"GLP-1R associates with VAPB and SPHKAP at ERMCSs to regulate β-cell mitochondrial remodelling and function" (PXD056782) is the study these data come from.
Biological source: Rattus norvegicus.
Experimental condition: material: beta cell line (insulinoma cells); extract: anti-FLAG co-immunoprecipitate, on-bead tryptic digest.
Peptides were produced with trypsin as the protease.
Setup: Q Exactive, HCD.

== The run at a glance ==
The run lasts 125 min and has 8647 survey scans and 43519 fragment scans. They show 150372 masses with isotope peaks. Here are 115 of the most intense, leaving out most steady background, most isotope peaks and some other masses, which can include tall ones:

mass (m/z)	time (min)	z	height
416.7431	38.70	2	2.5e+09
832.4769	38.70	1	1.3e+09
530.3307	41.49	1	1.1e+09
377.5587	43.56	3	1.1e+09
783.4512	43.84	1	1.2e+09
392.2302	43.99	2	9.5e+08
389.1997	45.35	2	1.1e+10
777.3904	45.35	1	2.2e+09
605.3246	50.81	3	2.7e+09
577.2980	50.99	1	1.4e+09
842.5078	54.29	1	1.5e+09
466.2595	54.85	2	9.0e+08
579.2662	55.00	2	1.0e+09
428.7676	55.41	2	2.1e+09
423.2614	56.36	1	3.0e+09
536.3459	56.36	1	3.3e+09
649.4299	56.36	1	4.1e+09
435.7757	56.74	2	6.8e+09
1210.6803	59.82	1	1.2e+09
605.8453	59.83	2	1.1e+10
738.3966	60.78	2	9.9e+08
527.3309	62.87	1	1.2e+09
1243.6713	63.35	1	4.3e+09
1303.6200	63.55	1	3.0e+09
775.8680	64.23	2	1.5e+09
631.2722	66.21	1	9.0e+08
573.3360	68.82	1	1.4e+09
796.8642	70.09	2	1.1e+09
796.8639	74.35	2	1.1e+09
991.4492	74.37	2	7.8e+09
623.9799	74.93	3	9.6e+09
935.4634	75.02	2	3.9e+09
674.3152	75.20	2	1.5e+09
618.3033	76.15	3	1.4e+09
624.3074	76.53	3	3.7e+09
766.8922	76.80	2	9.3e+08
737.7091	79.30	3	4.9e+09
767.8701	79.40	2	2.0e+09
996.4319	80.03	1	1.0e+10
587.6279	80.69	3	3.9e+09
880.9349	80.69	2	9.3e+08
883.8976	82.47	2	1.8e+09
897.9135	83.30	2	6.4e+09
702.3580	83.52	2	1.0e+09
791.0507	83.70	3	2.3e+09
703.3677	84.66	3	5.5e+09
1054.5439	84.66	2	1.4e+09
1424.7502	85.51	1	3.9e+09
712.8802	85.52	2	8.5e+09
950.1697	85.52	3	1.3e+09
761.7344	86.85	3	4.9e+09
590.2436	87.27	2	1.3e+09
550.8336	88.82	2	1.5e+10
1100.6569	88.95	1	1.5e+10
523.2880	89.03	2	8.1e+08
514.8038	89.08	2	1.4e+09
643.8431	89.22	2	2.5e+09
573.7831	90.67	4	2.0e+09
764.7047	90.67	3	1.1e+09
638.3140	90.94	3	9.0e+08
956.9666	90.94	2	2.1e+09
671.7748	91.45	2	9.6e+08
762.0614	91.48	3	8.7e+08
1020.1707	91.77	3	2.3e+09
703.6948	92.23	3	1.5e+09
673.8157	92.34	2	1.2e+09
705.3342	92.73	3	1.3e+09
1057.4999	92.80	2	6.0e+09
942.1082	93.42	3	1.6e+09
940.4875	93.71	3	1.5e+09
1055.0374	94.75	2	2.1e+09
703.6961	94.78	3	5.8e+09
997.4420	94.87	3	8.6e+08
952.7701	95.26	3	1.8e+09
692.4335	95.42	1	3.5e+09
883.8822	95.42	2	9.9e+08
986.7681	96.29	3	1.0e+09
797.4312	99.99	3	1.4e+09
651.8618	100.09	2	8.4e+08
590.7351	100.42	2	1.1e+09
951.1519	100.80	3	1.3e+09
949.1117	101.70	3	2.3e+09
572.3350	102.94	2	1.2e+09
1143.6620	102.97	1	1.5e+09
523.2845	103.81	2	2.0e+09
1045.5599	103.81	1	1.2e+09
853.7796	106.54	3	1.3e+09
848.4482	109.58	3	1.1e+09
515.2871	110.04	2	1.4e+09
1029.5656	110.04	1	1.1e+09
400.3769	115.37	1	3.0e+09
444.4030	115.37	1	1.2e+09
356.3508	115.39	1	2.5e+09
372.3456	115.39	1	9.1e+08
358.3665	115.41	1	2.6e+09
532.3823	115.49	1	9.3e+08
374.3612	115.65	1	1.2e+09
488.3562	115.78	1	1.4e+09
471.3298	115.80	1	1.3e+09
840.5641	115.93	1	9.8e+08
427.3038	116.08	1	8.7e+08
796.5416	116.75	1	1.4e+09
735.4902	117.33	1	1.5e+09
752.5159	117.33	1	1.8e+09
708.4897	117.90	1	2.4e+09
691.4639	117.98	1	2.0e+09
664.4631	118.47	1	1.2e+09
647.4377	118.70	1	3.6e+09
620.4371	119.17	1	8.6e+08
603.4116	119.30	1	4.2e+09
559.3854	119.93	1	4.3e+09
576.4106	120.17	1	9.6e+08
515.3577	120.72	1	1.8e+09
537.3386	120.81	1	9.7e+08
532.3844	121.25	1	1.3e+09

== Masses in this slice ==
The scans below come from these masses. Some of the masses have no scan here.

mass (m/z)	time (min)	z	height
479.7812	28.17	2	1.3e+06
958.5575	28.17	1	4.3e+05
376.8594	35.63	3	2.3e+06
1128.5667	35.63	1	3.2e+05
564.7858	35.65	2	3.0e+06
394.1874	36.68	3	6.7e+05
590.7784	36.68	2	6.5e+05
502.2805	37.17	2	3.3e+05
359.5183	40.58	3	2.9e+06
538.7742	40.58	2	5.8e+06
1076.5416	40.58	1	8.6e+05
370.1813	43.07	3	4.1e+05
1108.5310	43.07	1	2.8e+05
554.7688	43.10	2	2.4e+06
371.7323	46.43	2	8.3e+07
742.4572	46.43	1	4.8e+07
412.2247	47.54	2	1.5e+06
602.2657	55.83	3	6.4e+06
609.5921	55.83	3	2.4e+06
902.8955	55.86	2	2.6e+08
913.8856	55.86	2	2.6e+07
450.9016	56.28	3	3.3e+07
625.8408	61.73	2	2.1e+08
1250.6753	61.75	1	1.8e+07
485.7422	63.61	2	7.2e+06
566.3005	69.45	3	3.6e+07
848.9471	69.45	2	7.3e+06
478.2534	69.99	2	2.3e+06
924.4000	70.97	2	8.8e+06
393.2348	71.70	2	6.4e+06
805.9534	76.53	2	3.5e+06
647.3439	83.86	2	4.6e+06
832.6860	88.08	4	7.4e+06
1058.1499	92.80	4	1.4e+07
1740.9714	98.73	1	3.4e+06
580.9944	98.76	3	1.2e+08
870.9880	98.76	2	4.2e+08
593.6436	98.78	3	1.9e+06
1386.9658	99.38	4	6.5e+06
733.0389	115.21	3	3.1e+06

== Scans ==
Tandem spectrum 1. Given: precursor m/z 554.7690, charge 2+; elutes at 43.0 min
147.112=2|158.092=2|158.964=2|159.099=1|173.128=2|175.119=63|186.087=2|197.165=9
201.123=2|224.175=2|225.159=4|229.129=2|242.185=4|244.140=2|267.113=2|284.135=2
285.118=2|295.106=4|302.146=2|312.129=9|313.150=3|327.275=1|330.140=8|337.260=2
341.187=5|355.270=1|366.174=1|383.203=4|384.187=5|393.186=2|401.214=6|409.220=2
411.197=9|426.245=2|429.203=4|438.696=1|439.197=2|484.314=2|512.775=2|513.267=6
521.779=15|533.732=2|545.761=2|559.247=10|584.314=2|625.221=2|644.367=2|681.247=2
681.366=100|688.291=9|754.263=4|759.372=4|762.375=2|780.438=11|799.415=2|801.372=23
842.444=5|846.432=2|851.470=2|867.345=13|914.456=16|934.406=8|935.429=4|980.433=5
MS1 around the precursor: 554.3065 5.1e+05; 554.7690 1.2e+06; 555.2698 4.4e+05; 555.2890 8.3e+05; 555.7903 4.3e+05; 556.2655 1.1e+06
Possible peptides:
1. KLLEGEEC(+31.99)R: high
Assignments:
147.112=2 none|158.092=2 y1-NH3|158.964=2 none|159.099=1 none|173.128=2 none|175.119=63 y1|186.087=2 none|197.165=9 none
201.123=2 none|224.175=2 b2-H2O|225.159=4 b2-NH3|229.129=2 none|242.185=4 b2|244.140=2 none|267.113=2 none|284.135=2 none
285.118=2 none|295.106=4 none|302.146=2 none|312.129=9 none|313.150=3 none|327.275=1 a3|330.140=8 none|337.260=2 b3-H2O
341.187=5 none|355.270=1 b3|366.174=1 none|383.203=4 none|384.187=5 none|393.186=2 none|401.214=6 none|409.220=2 none
411.197=9 none|426.245=2 none|429.203=4 none|438.696=1 none|439.197=2 none|484.314=2 b4|512.775=2 none|513.267=6 none
521.779=15 none|533.732=2 none|545.761=2 precursor-H2O^2|559.247=10 none|584.314=2 none|625.221=2 y5|644.367=2 none|681.247=2 none
681.366=100 none|688.291=9 none|754.263=4 y6|759.372=4 none|762.375=2 none|780.438=11 none|799.415=2 b7|801.372=23 none
842.444=5 none|846.432=2 none|851.470=2 none|867.345=13 y7|914.456=16 none|934.406=8 b8|935.429=4 none|980.433=5 y8

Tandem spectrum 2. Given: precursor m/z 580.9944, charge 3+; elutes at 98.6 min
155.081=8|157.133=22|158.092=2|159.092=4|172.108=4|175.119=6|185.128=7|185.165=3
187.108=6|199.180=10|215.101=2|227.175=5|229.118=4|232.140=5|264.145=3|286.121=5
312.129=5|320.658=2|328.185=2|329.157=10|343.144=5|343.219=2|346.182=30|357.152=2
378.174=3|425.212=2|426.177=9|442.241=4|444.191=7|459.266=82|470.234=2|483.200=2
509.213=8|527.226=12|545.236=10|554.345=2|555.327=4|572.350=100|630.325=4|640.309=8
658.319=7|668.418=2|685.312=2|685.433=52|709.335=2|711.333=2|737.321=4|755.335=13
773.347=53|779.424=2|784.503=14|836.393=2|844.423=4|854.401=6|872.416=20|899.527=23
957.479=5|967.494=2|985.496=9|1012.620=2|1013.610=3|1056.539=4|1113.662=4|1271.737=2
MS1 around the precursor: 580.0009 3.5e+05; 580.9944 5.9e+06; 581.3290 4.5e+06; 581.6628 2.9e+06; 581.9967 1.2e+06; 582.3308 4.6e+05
Possible peptides:
1. ALPGMGTTIDVILINGR: very high
Assignments:
155.081=8 PG internal|157.133=22 a2|158.092=2 y1-NH3|159.092=4 none|172.108=4 none|175.119=6 y1|185.128=7 b2|185.165=3 none
187.108=6 DV-CO internal|199.180=10 IL-CO internal|215.101=2 DV internal|227.175=5 IL internal|229.118=4 ID internal|232.140=5 y2|264.145=3 none|286.121=5 PGM internal
312.129=5 none|320.658=2 none|328.185=2 IDV internal|329.157=10 y3-NH3|343.144=5 PGMG internal|343.219=2 y6^2|346.182=30 y3|357.152=2 none
378.174=3 none|425.212=2 none|426.177=9 none|442.241=4 y4-NH3|444.191=7 PGMGT internal|459.266=82 y4|470.234=2 none|483.200=2 none
509.213=8 none|527.226=12 none|545.236=10 PGMGTT internal|554.345=2 none|555.327=4 y5-NH3|572.350=100 y5|630.325=4 none|640.309=8 none
658.319=7 none|668.418=2 none|685.312=2 none|685.433=52 y6|709.335=2 none|711.333=2 none|737.321=4 none|755.335=13 none
773.347=53 none|779.424=2 none|784.503=14 y7|836.393=2 none|844.423=4 none|854.401=6 none|872.416=20 none|899.527=23 y8
957.479=5 none|967.494=2 none|985.496=9 none|1012.620=2 y9|1013.610=3 none|1056.539=4 b11|1113.662=4 y10|1271.737=2 y12

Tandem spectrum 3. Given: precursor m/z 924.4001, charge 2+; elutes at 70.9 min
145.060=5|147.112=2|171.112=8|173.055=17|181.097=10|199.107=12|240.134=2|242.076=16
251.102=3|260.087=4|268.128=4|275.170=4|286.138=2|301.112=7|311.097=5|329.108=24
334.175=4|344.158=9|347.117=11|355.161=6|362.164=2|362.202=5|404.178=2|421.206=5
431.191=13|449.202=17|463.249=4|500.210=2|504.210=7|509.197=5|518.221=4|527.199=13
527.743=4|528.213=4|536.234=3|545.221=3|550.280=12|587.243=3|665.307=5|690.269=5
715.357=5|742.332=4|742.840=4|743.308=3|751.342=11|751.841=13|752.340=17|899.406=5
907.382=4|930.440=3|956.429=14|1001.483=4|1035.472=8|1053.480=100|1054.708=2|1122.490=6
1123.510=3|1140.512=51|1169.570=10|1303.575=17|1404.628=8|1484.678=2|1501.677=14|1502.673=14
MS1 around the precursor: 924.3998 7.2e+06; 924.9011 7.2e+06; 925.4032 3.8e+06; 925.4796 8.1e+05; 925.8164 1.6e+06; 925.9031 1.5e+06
Possible peptides:
1. (+43.01)-ESSPTYSPGFSDSTSGAK: high
Assignments:
145.060=5 a1|147.112=2 y1|171.112=8 PT-CO internal|173.055=17 b1|181.097=10 PT-H2O internal|199.107=12 PT internal|240.134=2 none|242.076=16 b2-H2O
251.102=3 YS internal|260.087=4 b2|268.128=4 SPT-H2O internal|275.170=4 y3|286.138=2 SPT internal|301.112=7 none|311.097=5 none|329.108=24 b3-H2O
334.175=4 none|344.158=9 none|347.117=11 b3|355.161=6 none|362.164=2 none|362.202=5 y4|404.178=2 none|421.206=5 none
431.191=13 none|449.202=17 SPTY internal|463.249=4 y5|500.210=2 none|504.210=7 PGFSD internal|509.197=5 none|518.221=4 none|527.199=13 none
527.743=4 none|528.213=4 none|536.234=3 none|545.221=3 b5|550.280=12 y6|587.243=3 none|665.307=5 y7|690.269=5 b6-H2O
715.357=5 none|742.332=4 y15-H2O^2|742.840=4 y15-H2O^2 13C|743.308=3 none|751.342=11 y15^2|751.841=13 y15^2 13C|752.340=17 y8|899.406=5 y9
907.382=4 none|930.440=3 none|956.429=14 y10|1001.483=4 none|1035.472=8 y11-H2O|1053.480=100 y11|1054.708=2 none|1122.490=6 none
1123.510=3 none|1140.512=51 y12|1169.570=10 none|1303.575=17 y13|1404.628=8 y14|1484.678=2 none|1501.677=14 y15|1502.673=14 y15 13C

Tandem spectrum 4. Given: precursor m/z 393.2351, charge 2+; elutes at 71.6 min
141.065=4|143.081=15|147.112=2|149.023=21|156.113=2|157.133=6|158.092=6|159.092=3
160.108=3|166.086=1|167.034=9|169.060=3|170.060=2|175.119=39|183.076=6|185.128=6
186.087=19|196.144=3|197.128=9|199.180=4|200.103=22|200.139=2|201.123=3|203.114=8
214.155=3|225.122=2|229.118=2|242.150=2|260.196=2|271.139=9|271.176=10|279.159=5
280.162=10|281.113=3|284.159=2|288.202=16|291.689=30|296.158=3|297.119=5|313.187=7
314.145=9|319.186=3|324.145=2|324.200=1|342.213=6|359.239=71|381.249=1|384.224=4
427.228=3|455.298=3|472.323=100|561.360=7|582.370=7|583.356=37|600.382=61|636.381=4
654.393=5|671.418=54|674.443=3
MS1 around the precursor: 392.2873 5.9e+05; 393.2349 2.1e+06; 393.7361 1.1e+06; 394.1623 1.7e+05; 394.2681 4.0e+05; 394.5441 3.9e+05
Possible peptides:
1. (+43.01)-AAQLAIR: high
Assignments:
141.065=4 none|143.081=15 none|147.112=2 none|149.023=21 none|156.113=2 none|157.133=6 LA-CO internal|158.092=6 a2|159.092=3 none
160.108=3 none|166.086=1 none|167.034=9 none|169.060=3 none|170.060=2 none|175.119=39 y1|183.076=6 none|185.128=6 LA internal
186.087=19 b2|196.144=3 none|197.128=9 none|199.180=4 none|200.103=22 AQ internal|200.139=2 none|201.123=3 none|203.114=8 none
214.155=3 QL-CO internal|225.122=2 none|229.118=2 none|242.150=2 QL internal|260.196=2 none|271.139=9 none|271.176=10 y2-NH3|279.159=5 none
280.162=10 none|281.113=3 none|284.159=2 none|288.202=16 y2|291.689=30 none|296.158=3 none|297.119=5 b3-NH3|313.187=7 AQL internal
314.145=9 b3|319.186=3 none|324.145=2 none|324.200=1 none|342.213=6 y3-NH3|359.239=71 y3|381.249=1 none|384.224=4 AQLA internal
427.228=3 b4|455.298=3 y4-NH3|472.323=100 y4|561.360=7 none|582.370=7 none|583.356=37 y5-NH3|600.382=61 y5|636.381=4 none
654.393=5 y6-NH3|671.418=54 y6|674.443=3 none

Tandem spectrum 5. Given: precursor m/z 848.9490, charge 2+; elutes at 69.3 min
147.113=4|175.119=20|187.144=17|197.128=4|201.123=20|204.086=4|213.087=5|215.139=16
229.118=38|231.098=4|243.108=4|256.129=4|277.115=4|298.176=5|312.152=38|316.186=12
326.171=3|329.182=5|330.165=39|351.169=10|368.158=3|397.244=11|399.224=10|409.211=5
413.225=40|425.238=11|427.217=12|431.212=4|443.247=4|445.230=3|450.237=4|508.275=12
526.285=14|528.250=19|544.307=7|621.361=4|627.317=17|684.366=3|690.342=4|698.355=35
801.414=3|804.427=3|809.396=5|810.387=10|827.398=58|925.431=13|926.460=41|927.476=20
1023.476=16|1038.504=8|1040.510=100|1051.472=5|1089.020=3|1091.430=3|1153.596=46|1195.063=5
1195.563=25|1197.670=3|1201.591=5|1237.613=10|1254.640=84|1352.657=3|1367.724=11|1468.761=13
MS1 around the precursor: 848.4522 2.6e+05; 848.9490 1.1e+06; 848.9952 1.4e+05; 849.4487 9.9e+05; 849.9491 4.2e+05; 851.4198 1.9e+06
Possible peptides:
1. VETITLNVEAVDTHR: very high
Assignments:
147.113=4 none|175.119=20 y1|187.144=17 TI-CO internal|197.128=4 TI-H2O internal|201.123=20 a2|204.086=4 none|213.087=5 ET-H2O internal|215.139=16 TI internal
229.118=38 b2|231.098=4 ET internal|243.108=4 none|256.129=4 none|277.115=4 none|298.176=5 TIT-H2O internal|312.152=38 b3-H2O|316.186=12 TIT internal
326.171=3 none|329.182=5 TLN internal|330.165=39 b3|351.169=10 none|368.158=3 none|397.244=11 none|399.224=10 VEAV internal|409.211=5 none
413.225=40 y3|425.238=11 b4-H2O|427.217=12 none|431.212=4 none|443.247=4 b4|445.230=3 ETIT internal|450.237=4 none|508.275=12 none
526.285=14 b5-H2O|528.250=19 y4|544.307=7 none|621.361=4 none|627.317=17 y5|684.366=3 y12^2|690.342=4 none|698.355=35 y6
801.414=3 none|804.427=3 none|809.396=5 y7-H2O|810.387=10 none|827.398=58 y7|925.431=13 none|926.460=41 y8|927.476=20 none
1023.476=16 y9-NH3|1038.504=8 none|1040.510=100 y9|1051.472=5 none|1089.020=3 none|1091.430=3 none|1153.596=46 y10|1195.063=5 none
1195.563=25 none|1197.670=3 none|1201.591=5 none|1237.613=10 y11-NH3|1254.640=84 y11|1352.657=3 none|1367.724=11 y12|1468.761=13 y13

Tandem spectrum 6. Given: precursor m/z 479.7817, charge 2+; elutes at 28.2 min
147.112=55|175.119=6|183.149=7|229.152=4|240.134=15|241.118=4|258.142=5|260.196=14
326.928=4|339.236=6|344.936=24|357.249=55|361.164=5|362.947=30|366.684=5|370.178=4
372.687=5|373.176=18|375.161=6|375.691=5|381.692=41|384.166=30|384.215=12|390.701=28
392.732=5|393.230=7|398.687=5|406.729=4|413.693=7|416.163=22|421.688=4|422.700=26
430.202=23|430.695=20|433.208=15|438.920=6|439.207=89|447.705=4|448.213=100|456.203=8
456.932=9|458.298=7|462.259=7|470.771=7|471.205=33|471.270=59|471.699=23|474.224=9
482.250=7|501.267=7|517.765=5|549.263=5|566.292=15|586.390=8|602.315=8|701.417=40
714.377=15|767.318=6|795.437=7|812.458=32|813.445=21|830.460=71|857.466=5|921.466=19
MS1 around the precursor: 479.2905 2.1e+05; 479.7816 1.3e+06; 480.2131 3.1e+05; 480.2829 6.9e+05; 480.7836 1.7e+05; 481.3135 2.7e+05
Possible peptides:
1. KEDKTPLK: very high
Assignments:
147.112=55 y1|175.119=6 none|183.149=7 none|229.152=4 none|240.134=15 b2-H2O|241.118=4 b2-NH3|258.142=5 b2|260.196=14 y2
326.928=4 none|339.236=6 y3-H2O|344.936=24 none|357.249=55 y3|361.164=5 none|362.947=30 none|366.684=5 none|370.178=4 none
372.687=5 none|373.176=18 b3|375.161=6 none|375.691=5 none|381.692=41 none|384.166=30 none|384.215=12 none|390.701=28 none
392.732=5 none|393.230=7 none|398.687=5 none|406.729=4 b7^2|413.693=7 none|416.163=22 none|421.688=4 none|422.700=26 none
430.202=23 none|430.695=20 none|433.208=15 none|438.920=6 none|439.207=89 none|447.705=4 none|448.213=100 none|456.203=8 none
456.932=9 none|458.298=7 y4|462.259=7 none|470.771=7 precursor-H2O^2|471.205=33 none|471.270=59 precursor-NH3^2|471.699=23 none|474.224=9 none
482.250=7 none|501.267=7 b4|517.765=5 none|549.263=5 none|566.292=15 none|586.390=8 y5|602.315=8 b5|701.417=40 y6
714.377=15 none|767.318=6 none|795.437=7 none|812.458=32 b7|813.445=21 y7-NH3|830.460=71 y7|857.466=5 none|921.466=19 none

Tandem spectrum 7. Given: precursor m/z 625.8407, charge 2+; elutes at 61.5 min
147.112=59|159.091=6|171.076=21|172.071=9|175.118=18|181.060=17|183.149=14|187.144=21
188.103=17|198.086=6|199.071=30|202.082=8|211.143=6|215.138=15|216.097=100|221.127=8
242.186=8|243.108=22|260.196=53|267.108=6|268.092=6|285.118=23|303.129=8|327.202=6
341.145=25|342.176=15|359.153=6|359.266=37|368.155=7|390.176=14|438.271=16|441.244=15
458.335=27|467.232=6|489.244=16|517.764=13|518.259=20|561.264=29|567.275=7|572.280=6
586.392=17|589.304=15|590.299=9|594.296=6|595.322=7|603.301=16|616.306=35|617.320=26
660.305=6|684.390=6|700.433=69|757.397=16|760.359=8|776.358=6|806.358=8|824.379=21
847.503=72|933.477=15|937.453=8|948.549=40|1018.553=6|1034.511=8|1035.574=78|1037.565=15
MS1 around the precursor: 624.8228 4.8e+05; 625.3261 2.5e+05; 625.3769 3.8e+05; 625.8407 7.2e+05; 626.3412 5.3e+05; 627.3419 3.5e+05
Possible peptides:
1. TNSTFNQVVLK: very high
Assignments:
147.112=59 y1|159.091=6 none|171.076=21 none|172.071=9 none|175.118=18 none|181.060=17 none|183.149=14 none|187.144=21 none
188.103=17 a2|198.086=6 b2-H2O|199.071=30 b2-NH3|202.082=8 NS internal|211.143=6 none|215.138=15 none|216.097=100 b2|221.127=8 none
242.186=8 y2-H2O|243.108=22 NQ internal|260.196=53 y2|267.108=6 none|268.092=6 none|285.118=23 b3-H2O|303.129=8 b3|327.202=6 QVV internal
341.145=25 none|342.176=15 NQV internal|359.153=6 none|359.266=37 y3|368.155=7 none|390.176=14 FNQ internal|438.271=16 none|441.244=15 NQVV internal
458.335=27 y4|467.232=6 none|489.244=16 FNQV internal|517.764=13 none|518.259=20 none|561.264=29 none|567.275=7 none|572.280=6 none
586.392=17 y5|589.304=15 none|590.299=9 none|594.296=6 none|595.322=7 none|603.301=16 none|616.306=35 none|617.320=26 precursor-NH3^2
660.305=6 none|684.390=6 none|700.433=69 y6|757.397=16 none|760.359=8 none|776.358=6 none|806.358=8 none|824.379=21 none
847.503=72 y7|933.477=15 none|937.453=8 none|948.549=40 y8|1018.553=6 y9-NH3|1034.511=8 none|1035.574=78 y9|1037.565=15 none

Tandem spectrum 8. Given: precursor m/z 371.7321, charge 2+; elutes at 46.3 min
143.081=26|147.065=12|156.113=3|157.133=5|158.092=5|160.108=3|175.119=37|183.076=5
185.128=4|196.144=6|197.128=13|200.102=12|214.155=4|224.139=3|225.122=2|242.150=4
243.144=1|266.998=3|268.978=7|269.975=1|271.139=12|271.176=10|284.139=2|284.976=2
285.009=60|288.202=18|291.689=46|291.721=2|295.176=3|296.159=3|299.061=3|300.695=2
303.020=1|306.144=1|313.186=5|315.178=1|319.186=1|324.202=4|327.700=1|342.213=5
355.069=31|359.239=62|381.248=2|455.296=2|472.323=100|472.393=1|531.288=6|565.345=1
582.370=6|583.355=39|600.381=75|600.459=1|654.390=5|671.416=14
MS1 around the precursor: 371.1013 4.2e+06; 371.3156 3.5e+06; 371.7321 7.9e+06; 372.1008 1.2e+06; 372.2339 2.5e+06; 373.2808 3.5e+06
Relative to scan 4, this peptide measures about 43.01 Da lighter. Recurring here: that scan's y1, y2, y3, y4, y5 and y6. Shifted by that mass: that scan's b2 to 143.081, b3 to 271.139.
Possible peptides:
1. AAQLAIR: very high
Assignments:
143.081=26 b2|147.065=12 none|156.113=3 none|157.133=5 LA-CO internal|158.092=5 y1-NH3|160.108=3 none|175.119=37 y1|183.076=5 none
185.128=4 LA internal|196.144=6 none|197.128=13 none|200.102=12 AQ internal|214.155=4 QL-CO internal|224.139=3 none|225.122=2 none|242.150=4 QL internal
243.144=1 a3|266.998=3 none|268.978=7 none|269.975=1 none|271.139=12 b3|271.176=10 y2-NH3|284.139=2 none|284.976=2 none
285.009=60 none|288.202=18 y2|291.689=46 none|291.721=2 none|295.176=3 none|296.159=3 none|299.061=3 none|300.695=2 y5^2
303.020=1 none|306.144=1 none|313.186=5 AQL internal|315.178=1 none|319.186=1 none|324.202=4 none|327.700=1 y6-NH3^2|342.213=5 y3-NH3
355.069=31 none|359.239=62 y3|381.248=2 none|455.296=2 y4-NH3|472.323=100 y4|472.393=1 none|531.288=6 none|565.345=1 none
582.370=6 none|583.355=39 y5-NH3|600.381=75 y5|600.459=1 none|654.390=5 y6-NH3|671.416=14 y6

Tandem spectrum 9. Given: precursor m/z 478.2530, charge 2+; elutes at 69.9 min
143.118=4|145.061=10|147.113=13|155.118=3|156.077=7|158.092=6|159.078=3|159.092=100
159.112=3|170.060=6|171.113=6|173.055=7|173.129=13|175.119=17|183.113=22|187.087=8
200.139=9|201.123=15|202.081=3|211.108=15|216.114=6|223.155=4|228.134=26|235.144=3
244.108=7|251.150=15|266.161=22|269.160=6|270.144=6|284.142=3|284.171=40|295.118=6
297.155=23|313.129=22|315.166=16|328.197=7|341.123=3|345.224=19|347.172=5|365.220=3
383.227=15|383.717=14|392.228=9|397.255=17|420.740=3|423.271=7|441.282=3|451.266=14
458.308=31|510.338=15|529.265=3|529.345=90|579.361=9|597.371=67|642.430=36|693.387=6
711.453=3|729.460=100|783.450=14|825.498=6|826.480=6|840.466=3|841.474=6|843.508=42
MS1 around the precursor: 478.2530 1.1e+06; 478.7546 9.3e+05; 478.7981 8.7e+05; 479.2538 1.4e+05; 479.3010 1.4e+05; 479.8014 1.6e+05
Possible peptides:
1. N(+0.98)GWSLLHK: very high
Assignments:
143.118=4 none|145.061=10 a2|147.113=13 y1|155.118=3 none|156.077=7 none|158.092=6 none|159.078=3 none|159.092=100 immonium W
159.112=3 none|170.060=6 none|171.113=6 none|173.055=7 b2|173.129=13 none|175.119=17 none|183.113=22 none|187.087=8 none
200.139=9 none|201.123=15 none|202.081=3 none|211.108=15 none|216.114=6 none|223.155=4 none|228.134=26 none|235.144=3 none
244.108=7 none|251.150=15 none|266.161=22 y2-H2O|269.160=6 none|270.144=6 none|284.142=3 none|284.171=40 y2|295.118=6 none
297.155=23 none|313.129=22 none|315.166=16 none|328.197=7 none|341.123=3 b3-H2O|345.224=19 none|347.172=5 none|365.220=3 none
383.227=15 y6-H2O^2|383.717=14 y6-NH3^2|392.228=9 y6^2|397.255=17 y3|420.740=3 y7^2|423.271=7 none|441.282=3 none|451.266=14 SLLH internal
458.308=31 none|510.338=15 y4|529.265=3 none|529.345=90 none|579.361=9 y5-H2O|597.371=67 y5|642.430=36 none|693.387=6 none
711.453=3 none|729.460=100 none|783.450=14 y6|825.498=6 none|826.480=6 none|840.466=3 y7|841.474=6 none|843.508=42 none

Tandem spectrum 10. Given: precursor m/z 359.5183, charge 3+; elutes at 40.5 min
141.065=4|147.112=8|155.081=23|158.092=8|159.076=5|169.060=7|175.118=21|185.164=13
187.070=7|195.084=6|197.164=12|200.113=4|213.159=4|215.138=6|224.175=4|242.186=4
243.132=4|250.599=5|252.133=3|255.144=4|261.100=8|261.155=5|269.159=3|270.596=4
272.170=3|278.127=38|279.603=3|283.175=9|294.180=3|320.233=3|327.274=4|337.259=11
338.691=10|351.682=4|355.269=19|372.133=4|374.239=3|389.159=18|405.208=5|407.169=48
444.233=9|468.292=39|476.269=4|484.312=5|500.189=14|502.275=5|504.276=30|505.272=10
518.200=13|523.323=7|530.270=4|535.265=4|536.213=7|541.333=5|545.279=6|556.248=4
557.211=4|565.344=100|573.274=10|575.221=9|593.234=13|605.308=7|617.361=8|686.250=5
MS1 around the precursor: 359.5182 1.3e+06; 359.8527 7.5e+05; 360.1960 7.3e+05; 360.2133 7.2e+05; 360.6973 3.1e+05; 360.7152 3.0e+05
Compared with scan 1, the neutral mass is about 31.99 Da lighter. The peaks in common include that scan's b2, b3, b4 and y1. Shifted by that mass: that scan's y5 to 593.234.
Possible peptides:
1. KLLEGEECR: very high
Assignments:
141.065=4 none|147.112=8 none|155.081=23 none|158.092=8 y1-NH3|159.076=5 none|169.060=7 none|175.118=21 y1|185.164=13 none
187.070=7 none|195.084=6 y3-H2O^2|197.164=12 none|200.113=4 none|213.159=4 none|215.138=6 none|224.175=4 b2-H2O|242.186=4 b2
243.132=4 none|250.599=5 none|252.133=3 none|255.144=4 none|261.100=8 y2-NH3|261.155=5 none|269.159=3 none|270.596=4 none
272.170=3 none|278.127=38 y2|279.603=3 none|283.175=9 none|294.180=3 none|320.233=3 none|327.274=4 a3|337.259=11 b3-H2O
338.691=10 none|351.682=4 none|355.269=19 b3|372.133=4 none|374.239=3 none|389.159=18 y3-H2O|405.208=5 none|407.169=48 y3
444.233=9 none|468.292=39 none|476.269=4 none|484.312=5 b4|500.189=14 none|502.275=5 none|504.276=30 none|505.272=10 none
518.200=13 y4-H2O|523.323=7 b5-H2O|530.270=4 none|535.265=4 none|536.213=7 y4|541.333=5 b5|545.279=6 none|556.248=4 none
557.211=4 none|565.344=100 none|573.274=10 none|575.221=9 y5-H2O|593.234=13 y5|605.308=7 none|617.361=8 none|686.250=5 none

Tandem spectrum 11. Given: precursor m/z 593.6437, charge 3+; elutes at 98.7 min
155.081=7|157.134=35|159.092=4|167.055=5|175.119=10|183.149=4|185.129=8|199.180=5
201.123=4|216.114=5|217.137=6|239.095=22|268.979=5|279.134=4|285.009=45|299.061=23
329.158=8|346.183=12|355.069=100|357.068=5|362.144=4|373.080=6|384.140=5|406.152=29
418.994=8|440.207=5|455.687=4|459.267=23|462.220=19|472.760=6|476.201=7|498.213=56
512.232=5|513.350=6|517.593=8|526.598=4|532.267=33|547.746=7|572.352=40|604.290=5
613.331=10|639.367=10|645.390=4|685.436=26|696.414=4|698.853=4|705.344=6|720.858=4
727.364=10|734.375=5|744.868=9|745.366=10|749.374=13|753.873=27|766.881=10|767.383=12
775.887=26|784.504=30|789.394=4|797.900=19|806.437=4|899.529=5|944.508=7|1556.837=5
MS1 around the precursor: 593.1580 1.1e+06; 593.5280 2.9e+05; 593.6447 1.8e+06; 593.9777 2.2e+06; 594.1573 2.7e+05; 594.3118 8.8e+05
Relative to scan 2, the neutral mass is about 37.95 Da heavier. The peaks in common include scan 2's b2, y1, y3, y4, y5, y6 and y7.
Possible peptides:
1. ALPGMGTTIDVILINGR with a calcium ion in place of two protons (+37.947 Da) (unlocalised): high
Assignments:
155.081=7 none|157.134=35 a2|159.092=4 none|167.055=5 none|175.119=10 y1|183.149=4 none|185.129=8 b2|199.180=5 none
201.123=4 none|216.114=5 none|217.137=6 none|239.095=22 none|268.979=5 none|279.134=4 none|285.009=45 none|299.061=23 none
329.158=8 y3-NH3|346.183=12 y3|355.069=100 none|357.068=5 none|362.144=4 none|373.080=6 none|384.140=5 none|406.152=29 none
418.994=8 none|440.207=5 none|455.687=4 none|459.267=23 y4|462.220=19 none|472.760=6 none|476.201=7 none|498.213=56 none
512.232=5 none|513.350=6 none|517.593=8 none|526.598=4 none|532.267=33 y15^3|547.746=7 none|572.352=40 y5|604.290=5 none
613.331=10 none|639.367=10 none|645.390=4 none|685.436=26 y6|696.414=4 none|698.853=4 none|705.344=6 none|720.858=4 y13^2
727.364=10 none|734.375=5 none|744.868=9 none|745.366=10 none|749.374=13 y14^2|753.873=27 none|766.881=10 none|767.383=12 none
775.887=26 none|784.504=30 y7|789.394=4 y15-NH3^2|797.900=19 y15^2|806.437=4 none|899.529=5 none|944.508=7 none|1556.837=5 none

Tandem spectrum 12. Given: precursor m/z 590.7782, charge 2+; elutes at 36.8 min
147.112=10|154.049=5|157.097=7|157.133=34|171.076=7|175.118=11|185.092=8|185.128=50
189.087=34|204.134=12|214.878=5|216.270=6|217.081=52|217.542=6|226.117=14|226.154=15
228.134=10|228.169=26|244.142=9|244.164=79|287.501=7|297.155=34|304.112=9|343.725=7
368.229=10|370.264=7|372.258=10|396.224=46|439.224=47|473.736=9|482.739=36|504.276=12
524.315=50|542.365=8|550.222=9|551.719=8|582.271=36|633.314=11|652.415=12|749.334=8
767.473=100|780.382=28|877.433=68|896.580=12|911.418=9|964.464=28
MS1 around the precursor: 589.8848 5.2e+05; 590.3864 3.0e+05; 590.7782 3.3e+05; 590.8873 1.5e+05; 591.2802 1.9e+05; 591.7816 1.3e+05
Possible peptides:
1. SESPFEGKN(+0.98)GK: high
Assignments:
147.112=10 y1|154.049=5 none|157.097=7 none|157.133=34 none|171.076=7 none|175.118=11 none|185.092=8 none|185.128=50 none
189.087=34 a2|204.134=12 y2|214.878=5 none|216.270=6 none|217.081=52 b2|217.542=6 none|226.117=14 none|226.154=15 none
228.134=10 none|228.169=26 none|244.142=9 none|244.164=79 none|287.501=7 none|297.155=34 none|304.112=9 b3|343.725=7 none
368.229=10 none|370.264=7 none|372.258=10 none|396.224=46 none|439.224=47 y8^2|473.736=9 y9-H2O^2|482.739=36 y9^2|504.276=12 y5
524.315=50 none|542.365=8 none|550.222=9 none|551.719=8 none|582.271=36 precursor-NH3^2|633.314=11 y6|652.415=12 none|749.334=8 none
767.473=100 none|780.382=28 y7|877.433=68 y8|896.580=12 none|911.418=9 none|964.464=28 y9

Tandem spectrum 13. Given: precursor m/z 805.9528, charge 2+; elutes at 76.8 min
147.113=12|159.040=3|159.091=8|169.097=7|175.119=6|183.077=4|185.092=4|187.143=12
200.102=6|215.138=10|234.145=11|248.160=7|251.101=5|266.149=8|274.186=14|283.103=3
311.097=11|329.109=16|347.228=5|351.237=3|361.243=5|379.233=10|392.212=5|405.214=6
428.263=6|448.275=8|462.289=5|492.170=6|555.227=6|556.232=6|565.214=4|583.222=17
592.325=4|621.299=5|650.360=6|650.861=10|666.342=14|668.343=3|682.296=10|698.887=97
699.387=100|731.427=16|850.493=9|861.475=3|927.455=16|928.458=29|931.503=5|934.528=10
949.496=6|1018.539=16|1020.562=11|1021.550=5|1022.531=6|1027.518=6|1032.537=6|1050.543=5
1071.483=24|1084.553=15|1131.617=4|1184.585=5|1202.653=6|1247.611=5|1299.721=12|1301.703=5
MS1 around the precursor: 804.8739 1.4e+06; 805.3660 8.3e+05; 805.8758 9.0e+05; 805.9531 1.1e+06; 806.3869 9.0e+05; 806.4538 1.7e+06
Possible peptides:
1. TLPPAISAEPSVTLSK: very high
Assignments:
147.113=12 y1|159.040=3 none|159.091=8 none|169.097=7 none|175.119=6 none|183.077=4 none|185.092=4 none|187.143=12 a2
200.102=6 none|215.138=10 b2|234.145=11 y2|248.160=7 none|251.101=5 none|266.149=8 PPA internal|274.186=14 none|283.103=3 none
311.097=11 none|329.109=16 none|347.228=5 y3|351.237=3 none|361.243=5 none|379.233=10 LPPA internal|392.212=5 none|405.214=6 none
428.263=6 none|448.275=8 y4|462.289=5 none|492.170=6 none|555.227=6 none|556.232=6 none|565.214=4 none|583.222=17 none
592.325=4 none|621.299=5 none|650.360=6 y13^2|650.861=10 none|666.342=14 none|668.343=3 none|682.296=10 none|698.887=97 y14^2
699.387=100 y14^2 13C|731.427=16 y7|850.493=9 none|861.475=3 none|927.455=16 none|928.458=29 none|931.503=5 y9|934.528=10 none
949.496=6 none|1018.539=16 y10|1020.562=11 none|1021.550=5 none|1022.531=6 none|1027.518=6 none|1032.537=6 none|1050.543=5 none
1071.483=24 none|1084.553=15 none|1131.617=4 y11|1184.585=5 none|1202.653=6 y12|1247.611=5 none|1299.721=12 y13|1301.703=5 none

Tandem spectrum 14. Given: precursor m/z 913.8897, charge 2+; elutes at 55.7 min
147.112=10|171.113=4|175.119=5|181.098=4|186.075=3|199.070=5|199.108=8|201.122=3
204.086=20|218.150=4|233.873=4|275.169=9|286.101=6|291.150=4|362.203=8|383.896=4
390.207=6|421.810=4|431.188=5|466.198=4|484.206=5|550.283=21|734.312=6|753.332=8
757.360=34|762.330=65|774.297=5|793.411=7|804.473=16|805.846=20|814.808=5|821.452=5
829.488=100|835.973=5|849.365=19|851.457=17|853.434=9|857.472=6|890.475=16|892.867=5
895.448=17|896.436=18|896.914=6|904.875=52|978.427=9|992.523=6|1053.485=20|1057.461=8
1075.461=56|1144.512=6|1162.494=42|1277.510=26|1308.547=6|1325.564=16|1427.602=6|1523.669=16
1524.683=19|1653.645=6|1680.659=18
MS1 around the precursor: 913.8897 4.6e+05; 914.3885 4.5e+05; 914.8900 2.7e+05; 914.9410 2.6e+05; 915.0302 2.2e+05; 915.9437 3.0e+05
Relative to scan 3, the neutral mass is about 21.02 Da lighter. The peaks in common include scan 3's y1, y3, y4 and y6.
Possible peptides:
1. ESSPTYSPGFSDSTSGAK, carrying a sodium ion in place of a proton (+21.982 Da) at an undetermined site: high
Assignments:
147.112=10 y1|171.113=4 PT-CO internal|175.119=5 none|181.098=4 PT-H2O internal|186.075=3 none|199.070=5 b2-H2O|199.108=8 PT internal|201.122=3 y2-NH3
204.086=20 none|218.150=4 y2|233.873=4 none|275.169=9 y3|286.101=6 b3-H2O|291.150=4 none|362.203=8 y4|383.896=4 none
390.207=6 none|421.810=4 none|431.188=5 none|466.198=4 none|484.206=5 b5-H2O|550.283=21 y6|734.312=6 b7-H2O|753.332=8 y15-H2O^2
757.360=34 none|762.330=65 y15^2|774.297=5 none|793.411=7 none|804.473=16 none|805.846=20 y16^2|814.808=5 none|821.452=5 none
829.488=100 none|835.973=5 none|849.365=19 b8|851.457=17 none|853.434=9 none|857.472=6 none|890.475=16 none|892.867=5 none
895.448=17 none|896.436=18 none|896.914=6 none|904.875=52 precursor-H2O^2|978.427=9 y10|992.523=6 none|1053.485=20 none|1057.461=8 y11-H2O
1075.461=56 y11|1144.512=6 none|1162.494=42 y12|1277.510=26 b12|1308.547=6 y13-NH3|1325.564=16 y13|1427.602=6 none|1523.669=16 y15
1524.683=19 y15 13C|1653.645=6 none|1680.659=18 b17

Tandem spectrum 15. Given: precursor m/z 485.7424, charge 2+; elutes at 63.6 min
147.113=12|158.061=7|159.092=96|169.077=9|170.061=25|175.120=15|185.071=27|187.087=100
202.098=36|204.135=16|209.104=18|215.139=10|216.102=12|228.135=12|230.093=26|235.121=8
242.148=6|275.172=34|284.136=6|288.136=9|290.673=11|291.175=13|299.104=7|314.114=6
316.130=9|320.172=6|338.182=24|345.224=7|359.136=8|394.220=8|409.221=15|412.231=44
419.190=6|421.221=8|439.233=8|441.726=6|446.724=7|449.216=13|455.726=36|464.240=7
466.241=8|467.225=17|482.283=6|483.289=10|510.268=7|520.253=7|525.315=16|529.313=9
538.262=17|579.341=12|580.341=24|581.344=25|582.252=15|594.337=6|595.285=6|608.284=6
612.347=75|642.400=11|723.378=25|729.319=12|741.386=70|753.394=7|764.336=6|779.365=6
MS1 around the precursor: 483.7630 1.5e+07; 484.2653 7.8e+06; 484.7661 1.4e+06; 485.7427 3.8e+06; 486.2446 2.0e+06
Possible peptides:
1. (+43.01)-WESLHAGK: high
Assignments:
147.113=12 y1|158.061=7 none|159.092=96 immonium W|169.077=9 none|170.061=25 none|175.120=15 none|185.071=27 none|187.087=100 none
202.098=36 a1|204.135=16 y2|209.104=18 HA internal|215.139=10 none|216.102=12 none|228.135=12 none|230.093=26 b1|235.121=8 none
242.148=6 none|275.172=34 y3|284.136=6 none|288.136=9 none|290.673=11 none|291.175=13 none|299.104=7 none|314.114=6 none
316.130=9 none|320.172=6 SLH-H2O internal|338.182=24 SLH internal|345.224=7 none|359.136=8 b2|394.220=8 y4-H2O|409.221=15 SLHA internal|412.231=44 y4
419.190=6 none|421.221=8 none|439.233=8 none|441.726=6 none|446.724=7 none|449.216=13 none|455.726=36 none|464.240=7 none
466.241=8 none|467.225=17 ESLH internal|482.283=6 none|483.289=10 none|510.268=7 none|520.253=7 none|525.315=16 y5|529.313=9 none
538.262=17 none|579.341=12 none|580.341=24 none|581.344=25 none|582.252=15 none|594.337=6 y6-H2O|595.285=6 none|608.284=6 none
612.347=75 y6|642.400=11 none|723.378=25 y7-H2O|729.319=12 none|741.386=70 y7|753.394=7 none|764.336=6 none|779.365=6 none

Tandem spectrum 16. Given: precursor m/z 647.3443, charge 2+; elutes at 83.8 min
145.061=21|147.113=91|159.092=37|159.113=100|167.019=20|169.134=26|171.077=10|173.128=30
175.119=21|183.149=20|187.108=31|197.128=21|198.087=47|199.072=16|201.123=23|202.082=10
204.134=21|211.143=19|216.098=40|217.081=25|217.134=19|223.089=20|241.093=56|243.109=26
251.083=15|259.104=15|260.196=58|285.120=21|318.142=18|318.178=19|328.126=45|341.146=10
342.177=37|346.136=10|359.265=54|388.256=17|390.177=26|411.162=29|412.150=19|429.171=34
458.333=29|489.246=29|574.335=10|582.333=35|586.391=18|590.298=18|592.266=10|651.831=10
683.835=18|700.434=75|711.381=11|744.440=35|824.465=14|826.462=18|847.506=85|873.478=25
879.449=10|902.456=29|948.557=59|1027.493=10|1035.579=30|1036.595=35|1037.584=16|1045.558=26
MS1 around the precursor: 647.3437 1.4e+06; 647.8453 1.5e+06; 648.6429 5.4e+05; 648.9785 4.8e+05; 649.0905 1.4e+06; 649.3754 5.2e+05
Against scan 7, this peptide measures about 43.01 Da heavier. Shared peaks include that scan's y2, y3, y4, y5, y6, y7, y8 and y9. Moved by the same mass: scan 7's b2 to 259.104, b3 to 346.136.
Possible peptides:
1. (+43.01)-TNSTFNQVVLK: high
Assignments:
145.061=21 b1|147.113=91 y1|159.092=37 none|159.113=100 none|167.019=20 none|169.134=26 none|171.077=10 none|173.128=30 none
175.119=21 none|183.149=20 none|187.108=31 none|197.128=21 none|198.087=47 none|199.072=16 none|201.123=23 none|202.082=10 none
204.134=21 none|211.143=19 none|216.098=40 none|217.081=25 none|217.134=19 none|223.089=20 none|241.093=56 b2-H2O|243.109=26 none
251.083=15 none|259.104=15 b2|260.196=58 y2|285.120=21 none|318.142=18 a3|318.178=19 none|328.126=45 b3-H2O|341.146=10 none
342.177=37 NQV internal|346.136=10 b3|359.265=54 y3|388.256=17 none|390.177=26 FNQ internal|411.162=29 none|412.150=19 none|429.171=34 b4-H2O
458.333=29 y4|489.246=29 FNQV internal|574.335=10 none|582.333=35 none|586.391=18 y5|590.298=18 none|592.266=10 none|651.831=10 none
683.835=18 none|700.434=75 y6|711.381=11 none|744.440=35 none|824.465=14 none|826.462=18 none|847.506=85 y7|873.478=25 none
879.449=10 none|902.456=29 none|948.557=59 y8|1027.493=10 none|1035.579=30 y9|1036.595=35 none|1037.584=16 none|1045.558=26 none

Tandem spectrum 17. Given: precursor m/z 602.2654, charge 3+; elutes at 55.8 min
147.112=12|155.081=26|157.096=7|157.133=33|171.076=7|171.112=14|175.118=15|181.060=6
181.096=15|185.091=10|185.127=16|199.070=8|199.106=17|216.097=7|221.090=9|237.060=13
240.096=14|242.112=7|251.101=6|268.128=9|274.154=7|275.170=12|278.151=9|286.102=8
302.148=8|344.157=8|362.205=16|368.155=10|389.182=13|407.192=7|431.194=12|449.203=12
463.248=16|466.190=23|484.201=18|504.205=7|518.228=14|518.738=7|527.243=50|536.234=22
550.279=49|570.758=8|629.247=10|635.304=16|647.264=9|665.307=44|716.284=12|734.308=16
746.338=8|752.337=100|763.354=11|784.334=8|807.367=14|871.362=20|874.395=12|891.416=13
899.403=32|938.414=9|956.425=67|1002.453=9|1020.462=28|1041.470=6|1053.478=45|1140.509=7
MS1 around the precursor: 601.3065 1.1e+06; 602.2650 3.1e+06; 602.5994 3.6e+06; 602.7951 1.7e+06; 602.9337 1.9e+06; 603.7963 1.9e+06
Relative to scan 14, the neutral mass is about 21.99 Da lighter. Recurring here: scan 14's y1, y3, y4 and y6. Moved by the same mass: that scan's y10 to 956.425, y11 to 1053.478, y12 to 1140.509.
Possible peptides:
1. ESSPTYSPGFSDSTSGAK: very high
Assignments:
147.112=12 y1|155.081=26 PG internal|157.096=7 SP-CO internal|157.133=33 none|171.076=7 none|171.112=14 PT-CO internal|175.118=15 none|181.060=6 none
181.096=15 PT-H2O internal|185.091=10 SP internal|185.127=16 none|199.070=8 b2-H2O|199.106=17 PT internal|216.097=7 SGA internal|221.090=9 none|237.060=13 none
240.096=14 none|242.112=7 SPG internal|251.101=6 YS internal|268.128=9 none|274.154=7 none|275.170=12 y3|278.151=9 none|286.102=8 b3-H2O
302.148=8 PGF internal|344.157=8 none|362.205=16 y4|368.155=10 y8-NH3^2|389.182=13 SPGF internal|407.192=7 none|431.194=12 none|449.203=12 SPTY internal
463.248=16 y5|466.190=23 none|484.201=18 b5-H2O|504.205=7 PGFSD internal|518.228=14 none|518.738=7 none|527.243=50 y11^2|536.234=22 none
550.279=49 y6|570.758=8 y12^2|629.247=10 none|635.304=16 none|647.264=9 b6-H2O|665.307=44 y7|716.284=12 none|734.308=16 none
746.338=8 none|752.337=100 y8|763.354=11 none|784.334=8 none|807.367=14 none|871.362=20 none|874.395=12 none|891.416=13 none
899.403=32 y9|938.414=9 y10-H2O|956.425=67 y10|1002.453=9 none|1020.462=28 none|1041.470=6 none|1053.478=45 y11|1140.509=7 y12
Apparently also in the isolation window: ALEQQVEEMK (2+), giving 185.127 (b2), 278.151 (y2), 407.192 (y3), 536.234 (y4), 635.304 (y5), 891.416 (y7), 1020.462 (y8)

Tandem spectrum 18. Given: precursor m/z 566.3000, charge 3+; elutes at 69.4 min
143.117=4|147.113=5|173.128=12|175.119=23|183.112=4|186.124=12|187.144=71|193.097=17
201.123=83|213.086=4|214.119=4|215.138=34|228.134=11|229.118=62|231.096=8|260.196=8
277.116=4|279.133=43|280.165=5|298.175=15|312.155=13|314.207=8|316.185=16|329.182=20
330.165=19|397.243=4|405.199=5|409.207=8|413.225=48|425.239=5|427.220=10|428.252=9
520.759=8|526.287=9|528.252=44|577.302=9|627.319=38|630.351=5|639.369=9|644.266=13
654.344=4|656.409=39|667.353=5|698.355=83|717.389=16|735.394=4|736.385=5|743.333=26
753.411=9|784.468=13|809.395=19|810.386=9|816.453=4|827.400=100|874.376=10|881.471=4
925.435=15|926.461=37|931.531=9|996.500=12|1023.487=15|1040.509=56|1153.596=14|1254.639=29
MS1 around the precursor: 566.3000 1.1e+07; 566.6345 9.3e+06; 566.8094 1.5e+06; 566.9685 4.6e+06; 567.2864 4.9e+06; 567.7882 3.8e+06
Same neutral mass as scan 5, in a different charge state and at about the same time. Recurring here: scan 5's y4, y5, y6, y7, y8, y9, y10 and y11.
Possible peptides:
1. VETITLNVEAVDTHR: very high
Assignments:
143.117=4 none|147.113=5 none|173.128=12 none|175.119=23 y1|183.112=4 none|186.124=12 NV-CO internal|187.144=71 TI-CO internal|193.097=17 none
201.123=83 a2|213.086=4 ET-H2O internal|214.119=4 NV internal|215.138=34 TI internal|228.134=11 LN internal|229.118=62 b2|231.096=8 ET internal|260.196=8 none
277.116=4 none|279.133=43 none|280.165=5 none|298.175=15 TIT-H2O internal|312.155=13 b3-H2O|314.207=8 none|316.185=16 TIT internal|329.182=20 TLN internal
330.165=19 b3|397.243=4 none|405.199=5 y7-H2O^2|409.207=8 none|413.225=48 y3|425.239=5 b4-H2O|427.220=10 none|428.252=9 TLNV internal
520.759=8 y9^2|526.287=9 b5-H2O|528.252=44 y4|577.302=9 y10^2|627.319=38 y5|630.351=5 none|639.369=9 b6-H2O|644.266=13 none
654.344=4 none|656.409=39 none|667.353=5 none|698.355=83 y6|717.389=16 none|735.394=4 none|736.385=5 none|743.333=26 none
753.411=9 b7-H2O|784.468=13 none|809.395=19 y7-H2O|810.386=9 none|816.453=4 none|827.400=100 y7|874.376=10 none|881.471=4 none
925.435=15 none|926.461=37 y8|931.531=9 none|996.500=12 none|1023.487=15 y9-NH3|1040.509=56 y9|1153.596=14 y10|1254.639=29 y11
Apparently also in the isolation window: HDDYLVMLK (2+), giving 147.113 (y1), 260.196 (y2), 644.266 (b5), 743.333 (b6), 874.376 (b7), 996.500 (y8)

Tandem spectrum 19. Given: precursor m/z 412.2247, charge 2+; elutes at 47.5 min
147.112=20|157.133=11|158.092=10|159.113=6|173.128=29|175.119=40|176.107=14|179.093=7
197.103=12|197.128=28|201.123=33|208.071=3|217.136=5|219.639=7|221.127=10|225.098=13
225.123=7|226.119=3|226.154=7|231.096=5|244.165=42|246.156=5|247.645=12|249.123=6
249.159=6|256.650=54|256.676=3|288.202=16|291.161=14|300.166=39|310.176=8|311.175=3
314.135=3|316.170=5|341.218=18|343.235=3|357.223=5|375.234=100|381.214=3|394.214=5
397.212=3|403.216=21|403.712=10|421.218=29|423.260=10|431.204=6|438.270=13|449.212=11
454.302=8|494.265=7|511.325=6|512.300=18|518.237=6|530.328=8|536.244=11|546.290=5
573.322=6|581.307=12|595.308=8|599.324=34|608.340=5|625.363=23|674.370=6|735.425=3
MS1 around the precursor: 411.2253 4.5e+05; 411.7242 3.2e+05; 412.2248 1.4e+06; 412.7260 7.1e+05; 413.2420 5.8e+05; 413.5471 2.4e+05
Possible peptides:
1. (-17.03)-QLSHSLR: very high
Assignments:
147.112=20 none|157.133=11 none|158.092=10 y1-NH3|159.113=6 none|173.128=29 LS-CO internal|175.119=40 y1|176.107=14 none|179.093=7 none
197.103=12 SH-CO internal|197.128=28 a2|201.123=33 LS internal|208.071=3 none|217.136=5 none|219.639=7 none|221.127=10 none|225.098=13 SH internal
225.123=7 b2|226.119=3 none|226.154=7 none|231.096=5 none|244.165=42 none|246.156=5 none|247.645=12 y4-H2O^2|249.123=6 none
249.159=6 none|256.650=54 y4^2|256.676=3 none|288.202=16 y2|291.161=14 y5-H2O^2|300.166=39 y5^2|310.176=8 none|311.175=3 none
314.135=3 none|316.170=5 none|341.218=18 none|343.235=3 none|357.223=5 y3-H2O|375.234=100 y3|381.214=3 none|394.214=5 none
397.212=3 none|403.216=21 precursor-H2O^2|403.712=10 precursor-NH3^2|421.218=29 a4|423.260=10 none|431.204=6 b4-H2O|438.270=13 none|449.212=11 b4
454.302=8 none|494.265=7 none|511.325=6 none|512.300=18 none|518.237=6 b5-H2O|530.328=8 none|536.244=11 b5|546.290=5 none
573.322=6 none|581.307=12 none|595.308=8 none|599.324=34 y5|608.340=5 none|625.363=23 none|674.370=6 none|735.425=3 none

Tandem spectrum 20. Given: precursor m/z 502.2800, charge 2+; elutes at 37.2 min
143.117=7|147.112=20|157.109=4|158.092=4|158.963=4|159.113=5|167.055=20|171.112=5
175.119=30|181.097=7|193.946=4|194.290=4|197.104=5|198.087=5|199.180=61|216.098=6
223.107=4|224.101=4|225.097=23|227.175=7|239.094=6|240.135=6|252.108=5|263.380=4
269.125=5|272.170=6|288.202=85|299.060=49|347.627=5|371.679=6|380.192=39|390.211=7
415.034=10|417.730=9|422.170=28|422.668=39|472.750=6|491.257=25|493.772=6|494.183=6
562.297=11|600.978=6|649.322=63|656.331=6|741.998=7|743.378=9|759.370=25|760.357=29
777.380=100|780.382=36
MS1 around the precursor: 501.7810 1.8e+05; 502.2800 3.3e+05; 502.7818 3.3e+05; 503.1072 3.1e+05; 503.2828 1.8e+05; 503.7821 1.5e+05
Possible peptides:
1. LIQSATTNR: very high
Assignments:
143.117=7 none|147.112=20 none|157.109=4 y1-H2O|158.092=4 y1-NH3|158.963=4 none|159.113=5 none|167.055=20 none|171.112=5 none
175.119=30 y1|181.097=7 none|193.946=4 none|194.290=4 none|197.104=5 none|198.087=5 QS-H2O internal|199.180=61 a2|216.098=6 QS internal
223.107=4 none|224.101=4 none|225.097=23 none|227.175=7 b2|239.094=6 none|240.135=6 none|252.108=5 none|263.380=4 none
269.125=5 none|272.170=6 none|288.202=85 none|299.060=49 none|347.627=5 none|371.679=6 none|380.192=39 y7-H2O^2|390.211=7 y3
415.034=10 none|417.730=9 none|422.170=28 none|422.668=39 none|472.750=6 none|491.257=25 y4|493.772=6 precursor-NH3^2|494.183=6 none
562.297=11 y5|600.978=6 none|649.322=63 y6|656.331=6 none|741.998=7 none|743.378=9 none|759.370=25 y7-H2O|760.357=29 y7-NH3
777.380=100 y7|780.382=36 none

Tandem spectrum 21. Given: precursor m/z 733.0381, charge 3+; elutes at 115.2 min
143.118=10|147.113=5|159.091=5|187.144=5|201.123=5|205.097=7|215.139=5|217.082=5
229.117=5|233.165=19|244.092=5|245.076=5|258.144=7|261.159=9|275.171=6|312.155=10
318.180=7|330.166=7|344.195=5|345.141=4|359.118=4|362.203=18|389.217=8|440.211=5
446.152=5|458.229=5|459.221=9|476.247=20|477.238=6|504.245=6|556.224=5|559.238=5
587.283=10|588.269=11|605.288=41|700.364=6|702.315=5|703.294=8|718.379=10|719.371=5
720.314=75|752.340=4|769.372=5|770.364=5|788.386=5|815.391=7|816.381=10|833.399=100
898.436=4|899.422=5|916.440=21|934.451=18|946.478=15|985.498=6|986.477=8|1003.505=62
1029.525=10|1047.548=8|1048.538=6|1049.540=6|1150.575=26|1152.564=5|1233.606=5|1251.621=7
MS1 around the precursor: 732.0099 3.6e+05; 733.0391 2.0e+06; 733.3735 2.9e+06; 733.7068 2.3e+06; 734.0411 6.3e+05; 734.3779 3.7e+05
Possible peptides:
1. FLQDTLDTLFGILDENSQK: very high
Assignments:
143.118=10 none|147.113=5 y1|159.091=5 none|187.144=5 TL-CO internal|201.123=5 LD-CO internal|205.097=7 FG internal|215.139=5 TL internal|217.082=5 DT internal
229.117=5 LD internal|233.165=19 a2|244.092=5 QD internal|245.076=5 DE internal|258.144=7 y2-NH3|261.159=9 b2|275.171=6 y2|312.155=10 DTL-H2O internal
318.180=7 LFG internal|330.166=7 DTL internal|344.195=5 y3-H2O|345.141=4 QDT internal|359.118=4 DEN internal|362.203=18 y3|389.217=8 b3|440.211=5 none
446.152=5 DENS internal|458.229=5 y4-H2O|459.221=9 y4-NH3|476.247=20 y4|477.238=6 none|504.245=6 b4|556.224=5 none|559.238=5 none
587.283=10 b5-H2O|588.269=11 b5-NH3|605.288=41 b5|700.364=6 b6-H2O|702.315=5 none|703.294=8 y6-NH3|718.379=10 b6|719.371=5 none
720.314=75 y6|752.340=4 none|769.372=5 none|770.364=5 none|788.386=5 none|815.391=7 b7-H2O|816.381=10 b7-NH3|833.399=100 b7
898.436=4 none|899.422=5 none|916.440=21 b8-H2O|934.451=18 b8|946.478=15 y8|985.498=6 y9-H2O|986.477=8 y9-NH3|1003.505=62 y9
1029.525=10 b9-H2O|1047.548=8 none|1048.538=6 none|1049.540=6 none|1150.575=26 y10|1152.564=5 none|1233.606=5 b11-H2O|1251.621=7 b11

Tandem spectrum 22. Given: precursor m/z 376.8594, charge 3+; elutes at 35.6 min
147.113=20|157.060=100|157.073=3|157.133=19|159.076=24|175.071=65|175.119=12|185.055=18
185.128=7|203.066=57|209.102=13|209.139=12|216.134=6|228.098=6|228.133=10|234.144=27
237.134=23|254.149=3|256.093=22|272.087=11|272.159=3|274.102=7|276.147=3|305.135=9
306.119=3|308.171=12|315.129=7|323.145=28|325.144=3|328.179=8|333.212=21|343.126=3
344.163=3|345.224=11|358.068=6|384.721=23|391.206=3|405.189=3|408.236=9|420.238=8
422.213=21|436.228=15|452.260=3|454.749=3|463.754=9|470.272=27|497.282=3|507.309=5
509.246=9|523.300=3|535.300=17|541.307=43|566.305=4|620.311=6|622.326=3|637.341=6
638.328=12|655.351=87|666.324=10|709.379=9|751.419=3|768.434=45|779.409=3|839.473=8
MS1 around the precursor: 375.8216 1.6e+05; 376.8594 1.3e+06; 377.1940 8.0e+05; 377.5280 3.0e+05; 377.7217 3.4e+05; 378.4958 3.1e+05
Possible peptides:
1. SDSALNAHVSK: very high
Assignments:
147.113=20 y1|157.060=100 none|157.073=3 none|157.133=19 AL-CO internal|159.076=24 SA internal|175.071=65 a2|175.119=12 none|185.055=18 b2-H2O
185.128=7 AL internal|203.066=57 b2|209.102=13 AH internal|209.139=12 HV-CO internal|216.134=6 y2-H2O|228.098=6 none|228.133=10 LN internal|234.144=27 y2
237.134=23 HV internal|254.149=3 SAL-H2O internal|256.093=22 DSA-H2O internal|272.087=11 b3-H2O|272.159=3 SAL internal|274.102=7 DSA internal|276.147=3 none|305.135=9 none
306.119=3 none|308.171=12 AHV internal|315.129=7 none|323.145=28 NAH internal|325.144=3 none|328.179=8 y6^2|333.212=21 y3|343.126=3 b4-H2O
344.163=3 none|345.224=11 none|358.068=6 none|384.721=23 y7^2|391.206=3 none|405.189=3 none|408.236=9 none|420.238=8 y8^2
422.213=21 NAHV internal|436.228=15 LNAH internal|452.260=3 y4-H2O|454.749=3 y9-H2O^2|463.754=9 y9^2|470.272=27 y4|497.282=3 none|507.309=5 none
509.246=9 none|523.300=3 y5-H2O|535.300=17 none|541.307=43 y5|566.305=4 none|620.311=6 none|622.326=3 none|637.341=6 y6-H2O
638.328=12 y6-NH3|655.351=87 y6|666.324=10 none|709.379=9 none|751.419=3 none|768.434=45 y7|779.409=3 none|839.473=8 y8

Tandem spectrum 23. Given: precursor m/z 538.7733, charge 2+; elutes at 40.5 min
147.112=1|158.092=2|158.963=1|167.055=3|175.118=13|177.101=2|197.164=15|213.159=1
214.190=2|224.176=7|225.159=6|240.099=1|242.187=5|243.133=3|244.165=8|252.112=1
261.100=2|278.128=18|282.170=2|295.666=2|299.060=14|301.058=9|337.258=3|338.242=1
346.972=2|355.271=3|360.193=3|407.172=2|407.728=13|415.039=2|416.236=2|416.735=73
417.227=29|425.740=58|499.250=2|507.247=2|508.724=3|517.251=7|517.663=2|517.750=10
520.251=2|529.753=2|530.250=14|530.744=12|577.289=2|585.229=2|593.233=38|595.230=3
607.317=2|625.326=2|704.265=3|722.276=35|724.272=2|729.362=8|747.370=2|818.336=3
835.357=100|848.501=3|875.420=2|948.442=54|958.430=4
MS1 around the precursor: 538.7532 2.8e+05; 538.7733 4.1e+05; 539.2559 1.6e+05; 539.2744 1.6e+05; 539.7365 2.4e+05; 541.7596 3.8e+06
Same neutral mass as scan 10, in a different charge state and at about the same time. Shared peaks include scan 10's b2, b3, y1, y2, y3 and y5.
Possible peptides:
1. KLLEGEECR: very high
Assignments:
147.112=1 none|158.092=2 y1-NH3|158.963=1 none|167.055=3 none|175.118=13 y1|177.101=2 none|197.164=15 none|213.159=1 none
214.190=2 a2|224.176=7 b2-H2O|225.159=6 b2-NH3|240.099=1 none|242.187=5 b2|243.133=3 LE internal|244.165=8 none|252.112=1 none
261.100=2 y2-NH3|278.128=18 y2|282.170=2 none|295.666=2 none|299.060=14 none|301.058=9 none|337.258=3 b3-H2O|338.242=1 b3-NH3
346.972=2 none|355.271=3 b3|360.193=3 none|407.172=2 y3|407.728=13 none|415.039=2 none|416.236=2 none|416.735=73 none
417.227=29 none|425.740=58 none|499.250=2 none|507.247=2 none|508.724=3 none|517.251=7 none|517.663=2 none|517.750=10 none
520.251=2 none|529.753=2 none|530.250=14 none|530.744=12 none|577.289=2 none|585.229=2 none|593.233=38 y5|595.230=3 none
607.317=2 none|625.326=2 none|704.265=3 y6-H2O|722.276=35 y6|724.272=2 none|729.362=8 none|747.370=2 none|818.336=3 y7-NH3
835.357=100 y7|848.501=3 none|875.420=2 none|948.442=54 y8|958.430=4 none

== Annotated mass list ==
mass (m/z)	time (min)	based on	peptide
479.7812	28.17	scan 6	KEDKTPLK
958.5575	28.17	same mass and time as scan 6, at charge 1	KEDKTPLK
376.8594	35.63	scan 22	SDSALNAHVSK
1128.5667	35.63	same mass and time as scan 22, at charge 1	SDSALNAHVSK
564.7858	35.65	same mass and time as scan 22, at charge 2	SDSALNAHVSK
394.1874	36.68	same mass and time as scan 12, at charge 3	SESPFEGKN(+0.98)GK
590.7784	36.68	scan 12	SESPFEGKN(+0.98)GK
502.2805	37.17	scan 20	LIQSATTNR
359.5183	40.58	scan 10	KLLEGEECR
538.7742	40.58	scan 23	KLLEGEECR
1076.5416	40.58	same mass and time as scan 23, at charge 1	KLLEGEECR
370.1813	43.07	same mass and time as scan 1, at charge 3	KLLEGEEC(+31.99)R
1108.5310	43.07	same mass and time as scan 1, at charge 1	KLLEGEEC(+31.99)R
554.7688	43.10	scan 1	KLLEGEEC(+31.99)R
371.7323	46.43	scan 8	AAQLAIR
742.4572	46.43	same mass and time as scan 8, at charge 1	AAQLAIR
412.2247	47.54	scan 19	(-17.03)-QLSHSLR
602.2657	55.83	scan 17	ESSPTYSPGFSDSTSGAK
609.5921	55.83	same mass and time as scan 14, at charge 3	ESSPTYSPGFSDSTSGAK, carrying a sodium ion in place of a proton (+21.982 Da) at an undetermined site
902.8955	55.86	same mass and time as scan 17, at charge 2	ESSPTYSPGFSDSTSGAK
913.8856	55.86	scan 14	ESSPTYSPGFSDSTSGAK and a sodium ion in place of a proton (+21.982 Da), position not fixed by the fragments
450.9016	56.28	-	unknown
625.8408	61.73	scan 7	TNSTFNQVVLK
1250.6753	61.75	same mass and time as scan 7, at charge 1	TNSTFNQVVLK
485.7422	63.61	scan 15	(+43.01)-WESLHAGK
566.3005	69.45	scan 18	VETITLNVEAVDTHR
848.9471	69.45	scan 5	VETITLNVEAVDTHR
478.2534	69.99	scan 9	N(+0.98)GWSLLHK
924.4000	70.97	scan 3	(+43.01)-ESSPTYSPGFSDSTSGAK
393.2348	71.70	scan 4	(+43.01)-AAQLAIR
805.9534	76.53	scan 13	TLPPAISAEPSVTLSK
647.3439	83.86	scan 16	(+43.01)-TNSTFNQVVLK
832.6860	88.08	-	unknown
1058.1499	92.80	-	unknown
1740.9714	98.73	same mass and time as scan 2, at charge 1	ALPGMGTTIDVILINGR
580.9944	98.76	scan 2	ALPGMGTTIDVILINGR
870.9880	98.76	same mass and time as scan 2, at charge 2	ALPGMGTTIDVILINGR
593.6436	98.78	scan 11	ALPGMGTTIDVILINGR + a calcium ion in place of two protons (+37.947 Da) (site open)
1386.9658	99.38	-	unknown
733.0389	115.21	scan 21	FLQDTLDTLFGILDENSQK